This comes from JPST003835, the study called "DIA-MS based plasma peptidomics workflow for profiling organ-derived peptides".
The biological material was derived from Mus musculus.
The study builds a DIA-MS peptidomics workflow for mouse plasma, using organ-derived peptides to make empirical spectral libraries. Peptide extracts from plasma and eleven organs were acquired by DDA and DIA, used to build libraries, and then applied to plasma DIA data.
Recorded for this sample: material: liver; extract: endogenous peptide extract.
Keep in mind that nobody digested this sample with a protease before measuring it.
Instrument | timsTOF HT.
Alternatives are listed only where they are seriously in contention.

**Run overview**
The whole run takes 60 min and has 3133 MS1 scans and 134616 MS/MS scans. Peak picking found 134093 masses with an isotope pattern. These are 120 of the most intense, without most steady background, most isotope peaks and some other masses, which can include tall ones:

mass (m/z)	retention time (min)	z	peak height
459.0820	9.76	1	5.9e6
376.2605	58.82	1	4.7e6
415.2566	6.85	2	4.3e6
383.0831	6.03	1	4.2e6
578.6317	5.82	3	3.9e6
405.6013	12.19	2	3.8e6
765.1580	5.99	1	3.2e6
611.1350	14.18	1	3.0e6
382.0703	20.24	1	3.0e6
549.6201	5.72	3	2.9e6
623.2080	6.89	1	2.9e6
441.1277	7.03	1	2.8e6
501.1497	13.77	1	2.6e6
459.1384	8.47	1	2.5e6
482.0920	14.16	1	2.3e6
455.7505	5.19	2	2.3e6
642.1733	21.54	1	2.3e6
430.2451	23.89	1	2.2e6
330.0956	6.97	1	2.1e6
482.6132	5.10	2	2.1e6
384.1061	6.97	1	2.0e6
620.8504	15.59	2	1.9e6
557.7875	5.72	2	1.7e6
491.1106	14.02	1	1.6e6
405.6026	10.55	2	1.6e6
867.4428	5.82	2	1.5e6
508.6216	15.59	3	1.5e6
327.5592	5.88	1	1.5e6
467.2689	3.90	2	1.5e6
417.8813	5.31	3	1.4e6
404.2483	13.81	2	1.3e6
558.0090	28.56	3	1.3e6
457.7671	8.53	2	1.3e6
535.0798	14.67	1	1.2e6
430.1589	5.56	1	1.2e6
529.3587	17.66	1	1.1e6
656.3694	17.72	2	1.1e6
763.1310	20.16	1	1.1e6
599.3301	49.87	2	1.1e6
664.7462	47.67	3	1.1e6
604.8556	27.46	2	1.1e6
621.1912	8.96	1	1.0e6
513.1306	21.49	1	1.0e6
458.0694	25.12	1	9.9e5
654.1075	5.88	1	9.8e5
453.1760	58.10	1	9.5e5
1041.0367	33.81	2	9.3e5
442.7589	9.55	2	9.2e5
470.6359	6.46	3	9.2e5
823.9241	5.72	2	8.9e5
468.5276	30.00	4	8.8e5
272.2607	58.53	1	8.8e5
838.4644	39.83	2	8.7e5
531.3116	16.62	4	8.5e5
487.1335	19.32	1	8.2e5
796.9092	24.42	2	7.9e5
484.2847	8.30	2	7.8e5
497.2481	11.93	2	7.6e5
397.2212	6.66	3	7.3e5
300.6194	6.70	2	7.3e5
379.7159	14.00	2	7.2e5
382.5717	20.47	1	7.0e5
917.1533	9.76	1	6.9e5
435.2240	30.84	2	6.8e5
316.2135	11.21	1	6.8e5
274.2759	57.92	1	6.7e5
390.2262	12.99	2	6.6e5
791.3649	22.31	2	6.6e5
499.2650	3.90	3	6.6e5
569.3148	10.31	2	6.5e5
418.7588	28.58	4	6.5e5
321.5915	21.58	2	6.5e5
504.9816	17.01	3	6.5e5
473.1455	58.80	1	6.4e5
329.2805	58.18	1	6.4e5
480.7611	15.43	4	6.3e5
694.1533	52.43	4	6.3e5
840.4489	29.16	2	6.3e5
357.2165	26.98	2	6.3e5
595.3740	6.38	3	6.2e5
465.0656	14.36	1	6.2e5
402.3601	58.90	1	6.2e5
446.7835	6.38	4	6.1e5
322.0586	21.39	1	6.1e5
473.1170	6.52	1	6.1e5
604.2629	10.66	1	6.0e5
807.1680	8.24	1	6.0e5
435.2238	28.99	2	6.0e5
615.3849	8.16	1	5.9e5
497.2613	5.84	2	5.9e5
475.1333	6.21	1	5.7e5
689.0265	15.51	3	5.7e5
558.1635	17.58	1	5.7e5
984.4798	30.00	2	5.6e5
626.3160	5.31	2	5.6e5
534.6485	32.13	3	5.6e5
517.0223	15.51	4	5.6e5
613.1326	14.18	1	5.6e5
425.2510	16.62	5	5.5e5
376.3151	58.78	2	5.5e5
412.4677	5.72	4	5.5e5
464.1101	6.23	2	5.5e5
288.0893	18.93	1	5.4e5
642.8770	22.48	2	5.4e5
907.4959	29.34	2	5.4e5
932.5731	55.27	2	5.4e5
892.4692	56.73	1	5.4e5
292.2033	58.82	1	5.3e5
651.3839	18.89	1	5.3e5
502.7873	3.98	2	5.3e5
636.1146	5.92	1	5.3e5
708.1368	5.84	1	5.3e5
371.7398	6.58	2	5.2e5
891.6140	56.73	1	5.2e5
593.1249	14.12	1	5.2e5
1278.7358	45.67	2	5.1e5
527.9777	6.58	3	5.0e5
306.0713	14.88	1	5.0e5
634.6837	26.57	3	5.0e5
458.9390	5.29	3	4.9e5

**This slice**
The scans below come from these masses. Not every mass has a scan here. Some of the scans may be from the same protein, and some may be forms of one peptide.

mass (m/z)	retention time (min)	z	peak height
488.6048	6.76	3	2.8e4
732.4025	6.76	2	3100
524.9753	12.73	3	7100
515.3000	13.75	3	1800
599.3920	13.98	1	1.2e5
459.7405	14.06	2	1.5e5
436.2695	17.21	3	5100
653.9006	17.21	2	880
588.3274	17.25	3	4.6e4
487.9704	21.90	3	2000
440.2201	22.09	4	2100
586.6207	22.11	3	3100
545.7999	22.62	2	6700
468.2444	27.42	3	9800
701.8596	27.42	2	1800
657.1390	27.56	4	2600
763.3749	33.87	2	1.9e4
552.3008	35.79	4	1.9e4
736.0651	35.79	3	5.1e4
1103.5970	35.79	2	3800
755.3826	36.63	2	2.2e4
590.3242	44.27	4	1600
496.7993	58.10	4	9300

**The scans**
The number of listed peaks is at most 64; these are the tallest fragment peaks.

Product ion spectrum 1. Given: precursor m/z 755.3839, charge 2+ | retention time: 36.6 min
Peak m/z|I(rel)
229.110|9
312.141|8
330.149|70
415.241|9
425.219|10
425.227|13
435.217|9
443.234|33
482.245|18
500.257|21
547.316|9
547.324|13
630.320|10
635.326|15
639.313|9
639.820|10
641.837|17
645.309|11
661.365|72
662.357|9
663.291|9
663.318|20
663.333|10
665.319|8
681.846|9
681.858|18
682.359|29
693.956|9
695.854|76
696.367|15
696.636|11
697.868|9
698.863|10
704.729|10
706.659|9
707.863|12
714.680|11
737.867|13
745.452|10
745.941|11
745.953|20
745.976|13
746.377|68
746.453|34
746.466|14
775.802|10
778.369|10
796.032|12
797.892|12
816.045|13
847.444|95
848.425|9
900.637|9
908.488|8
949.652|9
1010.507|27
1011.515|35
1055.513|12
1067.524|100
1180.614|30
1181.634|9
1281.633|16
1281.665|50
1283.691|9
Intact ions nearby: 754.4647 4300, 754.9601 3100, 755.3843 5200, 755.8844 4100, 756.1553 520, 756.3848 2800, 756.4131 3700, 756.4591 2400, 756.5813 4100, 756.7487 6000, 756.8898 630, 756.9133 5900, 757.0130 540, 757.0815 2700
ID: PMTLGYWNTRGLT
Certainty: 99%
Alternative assignments: nothing close
From: Glutathione S-transferase Mu 3 (Gstm3, P19639)
Marked peaks:
  312.141 b3-18
  330.149 b3
  415.241 a4
  425.219 b4-18
  443.234 b4
  482.245 b5-18
  500.257 b5
  547.316 y5
  635.326 a6
  639.313 b11(2+)
  639.820 b11(2+) 13C
  645.309 b6-18
  661.365 y6
  663.318 b6
  695.854 b12(2+)
  746.377 prec-18(2+)
  847.444 y7
  1010.507 y8
  1067.524 y9
  1180.614 y10
  1281.665 y11

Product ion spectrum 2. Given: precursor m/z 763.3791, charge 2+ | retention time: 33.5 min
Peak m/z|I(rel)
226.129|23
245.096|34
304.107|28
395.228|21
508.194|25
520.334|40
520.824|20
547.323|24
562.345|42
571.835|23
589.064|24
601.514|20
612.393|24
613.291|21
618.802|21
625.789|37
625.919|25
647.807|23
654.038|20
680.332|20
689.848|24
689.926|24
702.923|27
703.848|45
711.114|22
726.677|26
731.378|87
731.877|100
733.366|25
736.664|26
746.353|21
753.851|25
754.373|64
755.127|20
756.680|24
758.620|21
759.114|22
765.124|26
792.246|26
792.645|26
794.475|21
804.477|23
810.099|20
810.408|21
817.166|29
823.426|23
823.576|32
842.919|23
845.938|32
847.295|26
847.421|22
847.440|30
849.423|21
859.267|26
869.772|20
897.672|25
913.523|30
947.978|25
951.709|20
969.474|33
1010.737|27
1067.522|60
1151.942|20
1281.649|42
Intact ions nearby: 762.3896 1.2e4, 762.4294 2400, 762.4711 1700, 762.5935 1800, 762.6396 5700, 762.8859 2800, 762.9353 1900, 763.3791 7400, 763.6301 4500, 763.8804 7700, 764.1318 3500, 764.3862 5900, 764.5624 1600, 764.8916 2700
Compared with scan 1, the neutral mass is about 15.99 Da heavier. Shared peaks include scan 1's y5, y7, y9 and y11. Moved by the same mass, divided by the ion's charge: that scan's b12(2+) to 703.848.
ID: PM[+15.9949]TLGYWNTRGLT
Certainty: 99%
Alternative assignments: nothing close
From: Glutathione S-transferase Mu 3 (Gstm3, P19639)
Marked peaks:
  245.096 b2
  395.228 b4-64
  547.323 y5
  618.802 b10(2+)
  703.848 b12(2+)
  731.378 prec-64(2+)
  731.877 prec-64(2+) 13C
  754.373 prec-18(2+)
  847.440 y7
  1067.522 y9
  1281.649 y11

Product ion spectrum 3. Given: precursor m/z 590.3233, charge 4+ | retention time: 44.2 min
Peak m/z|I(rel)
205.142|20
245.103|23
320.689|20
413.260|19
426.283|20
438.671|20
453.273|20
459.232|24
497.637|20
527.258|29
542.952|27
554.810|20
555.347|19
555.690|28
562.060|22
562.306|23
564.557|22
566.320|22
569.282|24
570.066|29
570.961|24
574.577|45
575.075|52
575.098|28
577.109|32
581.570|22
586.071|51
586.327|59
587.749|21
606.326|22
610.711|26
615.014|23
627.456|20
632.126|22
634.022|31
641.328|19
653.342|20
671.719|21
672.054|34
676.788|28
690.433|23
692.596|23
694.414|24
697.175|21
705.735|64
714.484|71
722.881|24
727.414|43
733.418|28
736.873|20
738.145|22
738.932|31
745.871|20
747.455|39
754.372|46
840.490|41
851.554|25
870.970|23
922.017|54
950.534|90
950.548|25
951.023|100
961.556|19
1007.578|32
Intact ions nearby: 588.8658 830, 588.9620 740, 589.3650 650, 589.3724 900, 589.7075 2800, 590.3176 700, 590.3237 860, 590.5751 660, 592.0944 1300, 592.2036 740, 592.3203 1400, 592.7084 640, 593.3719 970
ID: PM[+15.9949]TLGYWNTRGLTHSIRLLL
Certainty: 90%
Alternative assignments: nothing close
From: Glutathione S-transferase Mu 3 (Gstm3, P19639)
Marked peaks:
  426.283 y7(2+)
  459.232 b4
  586.071 prec-17(4+)
  586.327 prec-17(4+) 13C
  615.014 y15(3+)
  627.456 y5
  634.022 y16(3+)
  671.719 y17(3+)
  672.054 y17(3+) 13C
  690.433 y12(2+)
  714.484 y6
  738.932 y13-17(2+)
  745.871 b13-17(2+)
  747.455 y13(2+)
  754.372 b13(2+)
  840.490 y14(2+)
  851.554 y7
  922.017 y15(2+)
  950.534 y16(2+)

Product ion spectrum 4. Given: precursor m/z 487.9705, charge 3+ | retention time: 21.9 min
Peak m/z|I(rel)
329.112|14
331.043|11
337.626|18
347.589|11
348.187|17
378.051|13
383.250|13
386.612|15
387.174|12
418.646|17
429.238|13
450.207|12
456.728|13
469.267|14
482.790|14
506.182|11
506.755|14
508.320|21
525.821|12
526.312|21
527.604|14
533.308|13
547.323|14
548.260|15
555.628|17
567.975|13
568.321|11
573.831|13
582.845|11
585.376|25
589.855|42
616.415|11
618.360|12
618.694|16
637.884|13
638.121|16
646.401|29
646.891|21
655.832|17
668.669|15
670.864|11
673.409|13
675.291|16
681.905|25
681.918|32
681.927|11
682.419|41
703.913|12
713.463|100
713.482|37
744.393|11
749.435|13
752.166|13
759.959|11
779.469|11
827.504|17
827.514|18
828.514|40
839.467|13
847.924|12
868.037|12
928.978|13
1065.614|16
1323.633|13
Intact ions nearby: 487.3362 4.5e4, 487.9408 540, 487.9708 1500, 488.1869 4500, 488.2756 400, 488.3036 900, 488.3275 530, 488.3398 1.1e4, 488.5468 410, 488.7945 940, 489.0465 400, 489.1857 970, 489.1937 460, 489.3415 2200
ID: VALLTHNPSLLRK
Certainty: 99%
Alternative assignments: nothing close
From: Guanylate-binding protein 9 (Gbp9, Q8BTS3)
Marked peaks:
  450.207 internal-THNP
  482.790 y8(2+)
  533.308 y9(2+)
  589.855 y10(2+)
  616.415 y5
  637.884 y11-17(2+)
  646.401 y11(2+)
  673.409 y12-17(2+)
  681.918 y12(2+)
  682.419 y12(2+) 13C
  713.463 y6
  749.435 b7
  827.514 y7
  1065.614 y9

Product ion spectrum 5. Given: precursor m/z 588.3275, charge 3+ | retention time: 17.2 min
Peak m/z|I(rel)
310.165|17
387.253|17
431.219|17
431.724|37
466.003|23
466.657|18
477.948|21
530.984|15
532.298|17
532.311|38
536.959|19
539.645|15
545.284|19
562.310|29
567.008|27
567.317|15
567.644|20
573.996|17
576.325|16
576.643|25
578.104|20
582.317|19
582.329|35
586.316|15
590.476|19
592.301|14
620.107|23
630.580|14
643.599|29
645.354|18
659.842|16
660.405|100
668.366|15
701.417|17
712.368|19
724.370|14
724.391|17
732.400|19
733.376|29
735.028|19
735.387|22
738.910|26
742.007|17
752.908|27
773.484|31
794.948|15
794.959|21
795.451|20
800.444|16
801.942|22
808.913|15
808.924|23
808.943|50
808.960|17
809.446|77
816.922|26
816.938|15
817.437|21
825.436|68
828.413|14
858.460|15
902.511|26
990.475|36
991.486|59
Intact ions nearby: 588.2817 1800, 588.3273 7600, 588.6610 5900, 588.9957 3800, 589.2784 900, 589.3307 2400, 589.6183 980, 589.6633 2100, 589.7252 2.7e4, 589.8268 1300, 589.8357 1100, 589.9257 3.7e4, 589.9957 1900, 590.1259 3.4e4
ID: IWRYNQELKSKGIQ
Certainty: 99%
Alternative assignments: nothing close
From: Mitochondrial pyruvate carrier 2 (Mpc2, Q9D023)
Marked peaks:
  387.253 y7(2+)
  431.219 b6(2+)
  532.311 y5
  582.317 prec-18(3+)
  645.354 y11-18(2+)
  659.842 b10(2+)
  660.405 y6
  732.400 y12(2+)
  733.376 b5
  773.484 y7
  800.444 b13-17(2+)
  808.943 b13(2+)
  809.446 b13(2+) 13C
  816.922 y13-17(2+)
  825.436 y13(2+)
  990.475 b7

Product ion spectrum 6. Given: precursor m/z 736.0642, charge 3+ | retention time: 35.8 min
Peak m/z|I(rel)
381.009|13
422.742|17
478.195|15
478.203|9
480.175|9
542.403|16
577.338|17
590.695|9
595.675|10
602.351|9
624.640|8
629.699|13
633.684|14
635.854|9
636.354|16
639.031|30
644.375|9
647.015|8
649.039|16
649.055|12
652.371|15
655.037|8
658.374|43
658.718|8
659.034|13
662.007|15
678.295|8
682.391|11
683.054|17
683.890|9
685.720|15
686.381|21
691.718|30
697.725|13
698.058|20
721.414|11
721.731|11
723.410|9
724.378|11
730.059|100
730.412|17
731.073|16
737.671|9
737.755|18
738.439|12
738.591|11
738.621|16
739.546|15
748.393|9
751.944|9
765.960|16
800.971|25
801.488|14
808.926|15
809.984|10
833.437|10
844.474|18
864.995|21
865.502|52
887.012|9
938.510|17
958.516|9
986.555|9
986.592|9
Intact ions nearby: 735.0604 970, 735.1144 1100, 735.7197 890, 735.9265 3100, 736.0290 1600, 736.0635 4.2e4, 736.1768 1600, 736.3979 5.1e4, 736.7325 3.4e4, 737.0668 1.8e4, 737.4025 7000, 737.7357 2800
ID: SSRFLPRPVFTKIAQWGTD
Certainty: 90%
Alternative assignments: nothing close
From: Glutathione S-transferase Mu 3 (Gstm3, P19639)
Marked peaks:
  422.742 b7(2+)
  478.195 y4
  635.854 b11-18(2+)
  636.354 b11-17(2+)
  730.059 prec-18(3+)
  800.971 b14(2+)
  844.474 b7
  864.995 b15(2+)
  938.510 y16(2+)
  986.555 b17(2+)

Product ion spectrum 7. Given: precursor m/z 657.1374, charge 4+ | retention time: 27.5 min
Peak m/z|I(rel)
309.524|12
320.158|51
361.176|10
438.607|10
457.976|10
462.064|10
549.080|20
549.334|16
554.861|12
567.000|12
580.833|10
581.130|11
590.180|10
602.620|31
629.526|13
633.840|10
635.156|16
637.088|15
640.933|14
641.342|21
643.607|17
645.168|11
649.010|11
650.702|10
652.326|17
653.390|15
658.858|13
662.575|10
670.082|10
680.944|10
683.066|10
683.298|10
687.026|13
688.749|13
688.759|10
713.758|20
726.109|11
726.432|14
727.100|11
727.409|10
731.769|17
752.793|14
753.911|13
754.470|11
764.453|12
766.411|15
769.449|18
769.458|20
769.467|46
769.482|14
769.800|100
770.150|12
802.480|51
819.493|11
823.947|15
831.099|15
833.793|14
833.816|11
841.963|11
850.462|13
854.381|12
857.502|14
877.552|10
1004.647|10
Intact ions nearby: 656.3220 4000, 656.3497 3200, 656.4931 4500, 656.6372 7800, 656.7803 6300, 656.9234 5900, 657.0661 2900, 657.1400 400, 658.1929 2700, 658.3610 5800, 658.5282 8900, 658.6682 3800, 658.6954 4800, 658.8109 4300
ID: GYVLEGKELEFYLRKIKARKGK
Certainty: 90%
Alternative assignments: nothing close
From: Small ribosomal subunit protein eS8 (Rps8, P62242)
Marked peaks:
  320.158 b3
  680.944 y11(2+)
  688.749 y17(3+)
  731.769 y18(3+)
  769.458 y19(3+)
  802.480 y20(3+)

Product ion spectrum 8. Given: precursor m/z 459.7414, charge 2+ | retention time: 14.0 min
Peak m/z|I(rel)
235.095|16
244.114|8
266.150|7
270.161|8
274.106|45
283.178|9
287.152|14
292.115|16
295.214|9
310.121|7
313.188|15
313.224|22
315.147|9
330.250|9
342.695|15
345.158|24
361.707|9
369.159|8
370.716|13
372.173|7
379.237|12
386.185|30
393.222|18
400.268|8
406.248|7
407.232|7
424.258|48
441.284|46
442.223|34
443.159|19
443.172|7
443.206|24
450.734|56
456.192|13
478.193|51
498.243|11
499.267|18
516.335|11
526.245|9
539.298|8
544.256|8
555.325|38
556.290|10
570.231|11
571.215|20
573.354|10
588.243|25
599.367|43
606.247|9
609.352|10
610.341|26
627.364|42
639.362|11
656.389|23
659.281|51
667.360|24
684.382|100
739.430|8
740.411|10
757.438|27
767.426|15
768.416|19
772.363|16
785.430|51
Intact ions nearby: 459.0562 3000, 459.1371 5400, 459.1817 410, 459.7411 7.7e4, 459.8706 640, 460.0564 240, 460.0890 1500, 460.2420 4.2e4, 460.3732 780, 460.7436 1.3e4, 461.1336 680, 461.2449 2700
ID: KIAQWGTD
Certainty: 99%
Alternative assignments: nothing close
From: Glutathione S-transferase Mu 3 (Gstm3, P19639)
Marked peaks:
  235.095 y2
  274.106 y3-18
  287.152 internal-QW-28
  292.115 y3
  295.214 b3-18
  313.188 internal-IAQ
  313.224 b3
  315.147 internal-QW
  342.695 b6(2+)
  345.158 internal-WGT
  386.185 internal-AQW
  393.222 b7(2+)
  424.258 b4-17
  441.284 b4
  443.206 internal-AQWG
  450.734 prec-18(2+)
  478.193 y4
  499.267 internal-IAQW
  588.243 y5-18
  599.367 a5
  606.247 y5
  609.352 b5-18
  610.341 b5-17
  627.364 b5
  656.389 a6
  659.281 y6-18
  667.360 b6-17
  684.382 b6
  757.438 a7
  767.426 b7-18
  768.416 b7-17
  772.363 y7-18
  785.430 b7

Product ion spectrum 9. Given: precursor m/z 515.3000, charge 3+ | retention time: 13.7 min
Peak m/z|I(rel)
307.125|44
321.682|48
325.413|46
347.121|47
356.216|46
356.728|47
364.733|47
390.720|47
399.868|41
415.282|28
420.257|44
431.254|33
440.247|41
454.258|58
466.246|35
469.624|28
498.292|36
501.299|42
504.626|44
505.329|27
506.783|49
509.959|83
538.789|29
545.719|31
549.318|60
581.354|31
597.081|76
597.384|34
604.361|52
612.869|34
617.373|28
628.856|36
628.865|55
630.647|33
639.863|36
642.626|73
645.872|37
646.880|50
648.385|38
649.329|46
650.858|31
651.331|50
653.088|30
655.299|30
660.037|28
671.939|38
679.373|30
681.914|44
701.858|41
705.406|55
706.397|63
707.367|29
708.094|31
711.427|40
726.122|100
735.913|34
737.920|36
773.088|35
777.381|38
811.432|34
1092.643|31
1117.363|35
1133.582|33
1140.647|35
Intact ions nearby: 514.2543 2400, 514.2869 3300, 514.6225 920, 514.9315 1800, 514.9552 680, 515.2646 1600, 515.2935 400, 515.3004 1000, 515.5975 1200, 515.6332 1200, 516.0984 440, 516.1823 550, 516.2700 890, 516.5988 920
ID: AIRQKNQGVNFLR
Certainty: 90%
Alternative assignments: nothing close
From: Charged multivesicular body protein 1B1 (Chmp1b1, Q99LU0)
Marked peaks:
  356.216 b6(2+)
  440.247 b8-17(2+)
  498.292 b9(2+)
  549.318 y4
  597.384 b5
  648.385 y5
  705.406 y6
  711.427 b6

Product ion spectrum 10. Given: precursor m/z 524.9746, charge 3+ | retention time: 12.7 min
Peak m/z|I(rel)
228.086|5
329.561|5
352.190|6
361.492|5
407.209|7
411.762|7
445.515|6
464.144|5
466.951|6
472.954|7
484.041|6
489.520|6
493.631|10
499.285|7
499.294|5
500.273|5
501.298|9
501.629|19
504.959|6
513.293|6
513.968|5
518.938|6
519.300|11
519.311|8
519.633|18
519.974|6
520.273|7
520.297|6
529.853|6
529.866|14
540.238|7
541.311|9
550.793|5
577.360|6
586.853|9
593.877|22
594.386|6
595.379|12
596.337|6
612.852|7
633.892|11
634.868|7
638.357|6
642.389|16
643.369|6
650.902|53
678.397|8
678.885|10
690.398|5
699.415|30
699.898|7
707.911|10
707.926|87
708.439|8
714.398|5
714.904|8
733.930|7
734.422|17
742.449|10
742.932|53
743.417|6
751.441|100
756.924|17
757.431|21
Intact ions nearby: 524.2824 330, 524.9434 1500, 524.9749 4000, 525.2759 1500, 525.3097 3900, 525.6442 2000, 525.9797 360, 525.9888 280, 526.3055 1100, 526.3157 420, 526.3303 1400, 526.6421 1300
ID: ASNNELVRTKTLVK
Certainty: 90%
Alternative assignments: nothing close
From: Small ribosomal subunit protein eS8 (Rps8, P62242)
Marked peaks:
  501.298 y13(3+)
  519.300 prec-17(3+)
  519.633 prec-17(3+) 13C
  593.877 y10(2+)
  642.389 y11-17(2+)
  650.902 y11(2+)
  699.415 y12-17(2+)
  707.926 y12(2+)
  742.932 y13-17(2+)
  751.441 y13(2+)

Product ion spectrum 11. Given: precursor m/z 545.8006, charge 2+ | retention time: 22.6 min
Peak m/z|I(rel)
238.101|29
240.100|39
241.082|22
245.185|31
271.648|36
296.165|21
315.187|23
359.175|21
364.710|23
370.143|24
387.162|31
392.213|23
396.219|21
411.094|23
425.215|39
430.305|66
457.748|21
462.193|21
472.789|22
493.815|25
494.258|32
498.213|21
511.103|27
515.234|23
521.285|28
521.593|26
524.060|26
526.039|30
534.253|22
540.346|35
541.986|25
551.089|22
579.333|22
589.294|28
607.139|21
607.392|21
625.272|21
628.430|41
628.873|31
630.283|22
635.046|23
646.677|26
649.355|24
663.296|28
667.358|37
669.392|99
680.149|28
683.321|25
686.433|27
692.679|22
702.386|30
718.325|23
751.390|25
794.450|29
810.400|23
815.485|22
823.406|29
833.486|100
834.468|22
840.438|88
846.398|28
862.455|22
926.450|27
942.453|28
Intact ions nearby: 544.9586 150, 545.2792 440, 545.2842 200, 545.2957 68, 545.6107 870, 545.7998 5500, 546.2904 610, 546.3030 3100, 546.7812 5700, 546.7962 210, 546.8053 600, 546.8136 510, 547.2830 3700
ID: EQFQQGKLL
Certainty: 85%
Alternative assignments: nothing close
From: Small ribosomal subunit protein eS8 (Rps8, P62242)
Marked peaks:
  240.100 b2-18
  241.082 b2-17
  245.185 y2
  387.162 b3-18
  430.305 y4
  515.234 b4-18
  669.392 y6-17
  718.325 b6
  833.486 y7
  846.398 b7
  942.453 b8-17

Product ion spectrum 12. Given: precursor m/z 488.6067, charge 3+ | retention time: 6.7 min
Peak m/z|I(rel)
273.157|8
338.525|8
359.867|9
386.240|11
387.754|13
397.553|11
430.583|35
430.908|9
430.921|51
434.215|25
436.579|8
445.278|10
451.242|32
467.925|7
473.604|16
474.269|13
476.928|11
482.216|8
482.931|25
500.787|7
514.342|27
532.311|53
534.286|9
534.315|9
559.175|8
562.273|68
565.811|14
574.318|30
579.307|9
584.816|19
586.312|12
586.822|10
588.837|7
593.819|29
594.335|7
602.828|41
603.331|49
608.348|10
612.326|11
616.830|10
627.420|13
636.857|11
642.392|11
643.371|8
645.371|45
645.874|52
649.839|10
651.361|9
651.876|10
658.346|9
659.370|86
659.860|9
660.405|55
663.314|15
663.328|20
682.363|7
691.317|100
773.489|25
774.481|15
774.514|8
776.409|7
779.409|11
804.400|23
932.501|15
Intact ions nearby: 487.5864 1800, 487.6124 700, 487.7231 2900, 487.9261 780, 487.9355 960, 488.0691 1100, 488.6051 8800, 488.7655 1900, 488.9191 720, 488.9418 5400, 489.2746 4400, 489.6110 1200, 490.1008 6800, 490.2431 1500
Compared with scan 5, this peptide measures about 299.16 Da lighter. The peaks in common include scan 5's y5, y6 and y7. Moved by the same mass, divided by the ion's charge: that scan's b5 to 434.215 (b3 here), b7 to 691.317 (b5 here), b13(2+) to 659.370 (b11(2+) here).
ID: RYNQELKSKGIQ
Certainty: 99%
Alternative assignments: nothing close
From: Mitochondrial pyruvate carrier 2 (Mpc2, Q9D023)
Marked peaks:
  273.157 internal-SKG
  386.240 internal-SKGI
  434.215 b3
  445.278 y4
  482.931 prec-17(3+)
  532.311 y5
  562.273 b4
  574.318 b9(2+)
  593.819 b10-18(2+)
  602.828 b10(2+)
  603.331 b10(2+) 13C
  642.392 y6-18
  643.371 y6-17
  659.370 b11(2+)
  660.405 y6
  691.317 b5
  773.489 y7
  776.409 a6
  804.400 b6
  932.501 b7

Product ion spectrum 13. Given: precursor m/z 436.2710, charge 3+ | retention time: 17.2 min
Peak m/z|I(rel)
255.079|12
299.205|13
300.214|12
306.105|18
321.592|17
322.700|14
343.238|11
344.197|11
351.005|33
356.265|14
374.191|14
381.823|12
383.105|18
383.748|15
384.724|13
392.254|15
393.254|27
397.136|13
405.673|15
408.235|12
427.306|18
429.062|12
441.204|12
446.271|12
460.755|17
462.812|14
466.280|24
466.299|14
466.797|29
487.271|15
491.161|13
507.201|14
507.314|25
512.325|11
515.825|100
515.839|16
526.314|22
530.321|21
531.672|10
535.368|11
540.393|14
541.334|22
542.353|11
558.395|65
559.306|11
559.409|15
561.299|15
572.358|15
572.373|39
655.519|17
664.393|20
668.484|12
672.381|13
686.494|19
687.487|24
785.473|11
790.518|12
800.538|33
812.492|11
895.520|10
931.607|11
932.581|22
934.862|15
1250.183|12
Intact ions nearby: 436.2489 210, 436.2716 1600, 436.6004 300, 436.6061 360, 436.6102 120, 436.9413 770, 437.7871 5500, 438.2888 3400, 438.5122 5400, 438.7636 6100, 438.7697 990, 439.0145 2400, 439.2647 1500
ID: YLVMNKGKLLK
Certainty: 99%
Alternative assignments: nothing close
From: Complement C3 (C3, P01027)
Marked peaks:
  392.254 y7-17(2+)
  427.306 internal-KGKL
  466.299 y8(2+)
  507.314 y9-17(2+)
  515.825 y9(2+)
  558.395 y5
  572.373 y10(2+)
  686.494 y6
  800.538 y7

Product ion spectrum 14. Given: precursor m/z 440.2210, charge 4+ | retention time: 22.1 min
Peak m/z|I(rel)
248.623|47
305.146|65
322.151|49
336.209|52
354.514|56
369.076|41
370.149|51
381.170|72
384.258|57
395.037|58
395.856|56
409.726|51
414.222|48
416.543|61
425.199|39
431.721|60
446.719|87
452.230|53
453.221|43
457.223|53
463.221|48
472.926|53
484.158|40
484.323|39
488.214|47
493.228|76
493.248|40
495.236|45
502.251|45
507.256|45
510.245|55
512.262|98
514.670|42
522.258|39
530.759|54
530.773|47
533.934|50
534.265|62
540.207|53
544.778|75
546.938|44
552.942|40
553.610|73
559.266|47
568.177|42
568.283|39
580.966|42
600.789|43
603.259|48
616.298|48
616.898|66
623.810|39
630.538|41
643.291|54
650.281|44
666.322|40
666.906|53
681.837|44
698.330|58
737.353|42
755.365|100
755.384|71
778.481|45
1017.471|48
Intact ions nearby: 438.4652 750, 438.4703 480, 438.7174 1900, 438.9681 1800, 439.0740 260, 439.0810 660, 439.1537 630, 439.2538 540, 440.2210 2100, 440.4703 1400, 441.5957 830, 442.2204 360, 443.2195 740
ID: TGHEDKVVHGWWGIH
Certainty: 99%
Alternative assignments: nothing close
From: Starch-binding domain-containing protein 1 (Stbd1, Q8C7E7)
Marked peaks:
  381.170 internal-HGW
  446.719 y7(2+)
  493.248 b9-18(2+)
  502.251 b9(2+)
  512.262 y4
  522.258 b10-17(2+)
  530.759 b10(2+)
  533.934 y13(3+)
  534.265 y13(3+) 13C
  540.207 b5
  552.942 y14(3+)
  623.810 b11(2+)
  650.281 b6-18
  698.330 y5
  755.365 y6

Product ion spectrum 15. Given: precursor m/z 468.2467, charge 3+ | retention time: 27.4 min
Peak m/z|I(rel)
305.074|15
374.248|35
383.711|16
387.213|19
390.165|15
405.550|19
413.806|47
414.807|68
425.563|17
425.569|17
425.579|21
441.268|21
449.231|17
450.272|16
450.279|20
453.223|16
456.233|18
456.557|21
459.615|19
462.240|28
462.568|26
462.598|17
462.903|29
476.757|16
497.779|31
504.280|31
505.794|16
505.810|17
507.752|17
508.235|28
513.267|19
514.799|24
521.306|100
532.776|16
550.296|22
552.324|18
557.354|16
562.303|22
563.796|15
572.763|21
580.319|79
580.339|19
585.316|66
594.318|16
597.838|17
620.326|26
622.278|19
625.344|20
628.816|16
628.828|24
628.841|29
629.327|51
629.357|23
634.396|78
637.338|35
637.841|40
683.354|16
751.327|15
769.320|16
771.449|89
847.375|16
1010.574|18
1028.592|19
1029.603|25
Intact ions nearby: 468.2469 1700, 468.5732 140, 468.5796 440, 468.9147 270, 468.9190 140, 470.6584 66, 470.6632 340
ID: [+42.0106]-SNMEKHLFNLK
Certainty: 99%
Alternative assignments: nothing close
From: Charged multivesicular body protein 1B1 (Chmp1b1, Q99LU0) (or a close relative)
Marked peaks:
  387.213 y9(3+)
  450.279 y7(2+)
  462.240 prec-18(3+)
  462.568 prec-17(3+)
  462.903 prec-17(3+) 13C
  504.280 y4-17
  505.794 y8-18(2+)
  514.799 y8(2+)
  521.306 y4
  580.319 y9(2+)
  628.816 b10(2+)
  628.828 y10-17(2+)
  634.396 y5
  637.338 y10(2+)
  637.841 y10(2+) 13C
  751.327 b6-18
  769.320 b6
  771.449 y6
  1010.574 y8-18
  1028.592 y8

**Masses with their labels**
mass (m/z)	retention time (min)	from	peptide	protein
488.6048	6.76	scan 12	RYNQELKSKGIQ	Mpc2
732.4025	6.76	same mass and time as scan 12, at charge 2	RYNQELKSKGIQ	Mpc2
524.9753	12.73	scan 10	ASNNELVRTKTLVK	Rps8
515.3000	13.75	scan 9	AIRQKNQGVNFLR	Chmp1b1
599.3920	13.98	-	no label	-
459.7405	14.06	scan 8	KIAQWGTD	Gstm3
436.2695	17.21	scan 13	YLVMNKGKLLK	C3
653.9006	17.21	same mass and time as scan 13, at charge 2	YLVMNKGKLLK	C3
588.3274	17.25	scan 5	IWRYNQELKSKGIQ	Mpc2
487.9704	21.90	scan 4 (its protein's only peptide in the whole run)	VALLTHNPSLLRK	Gbp9 (rests on one peptide)
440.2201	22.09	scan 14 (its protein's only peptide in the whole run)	TGHEDKVVHGWWGIH	Stbd1 (rests on one peptide)
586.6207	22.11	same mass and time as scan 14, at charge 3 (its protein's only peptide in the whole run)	TGHEDKVVHGWWGIH	Stbd1 (rests on one peptide)
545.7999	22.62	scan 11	EQFQQGKLL	Rps8
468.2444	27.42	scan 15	[+42.0106]-SNMEKHLFNLK	Chmp1b1 (or a close relative)
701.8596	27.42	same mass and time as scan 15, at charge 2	[+42.0106]-SNMEKHLFNLK	Chmp1b1 (or a close relative)
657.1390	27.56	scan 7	GYVLEGKELEFYLRKIKARKGK	Rps8
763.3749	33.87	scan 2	PM[+15.9949]TLGYWNTRGLT	Gstm3
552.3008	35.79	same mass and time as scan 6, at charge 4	SSRFLPRPVFTKIAQWGTD	Gstm3
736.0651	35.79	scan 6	SSRFLPRPVFTKIAQWGTD	Gstm3
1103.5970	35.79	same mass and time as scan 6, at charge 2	SSRFLPRPVFTKIAQWGTD	Gstm3
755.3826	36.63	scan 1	PMTLGYWNTRGLT	Gstm3
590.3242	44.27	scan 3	PM[+15.9949]TLGYWNTRGLTHSIRLLL	Gstm3
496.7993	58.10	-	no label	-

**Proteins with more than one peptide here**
- Scans 1, 2, 3, 6 and 8: 4 peptides of Glutathione S-transferase Mu 3 (Gstm3, P19639). These scans cover residues 2-21 and 200-218 of its 218 residues.
- Scans 5 and 12: 2 peptides of Mitochondrial pyruvate carrier 2 (Mpc2, Q9D023). These scans cover residues 114-127 of its 127 residues.
- Scans 7, 10 and 11: 3 peptides of Small ribosomal subunit protein eS8 (Rps8, P62242). These scans cover residues 85-98, 164-172 and 187-208 of its 208 residues.
- Scans 9 and 15: 2 peptides of Charged multivesicular body protein 1B1 (Chmp1b1, Q99LU0). These scans cover residues 2-12 and 55-67 of its 199 residues. 1 of the peptides could also come from a close relative.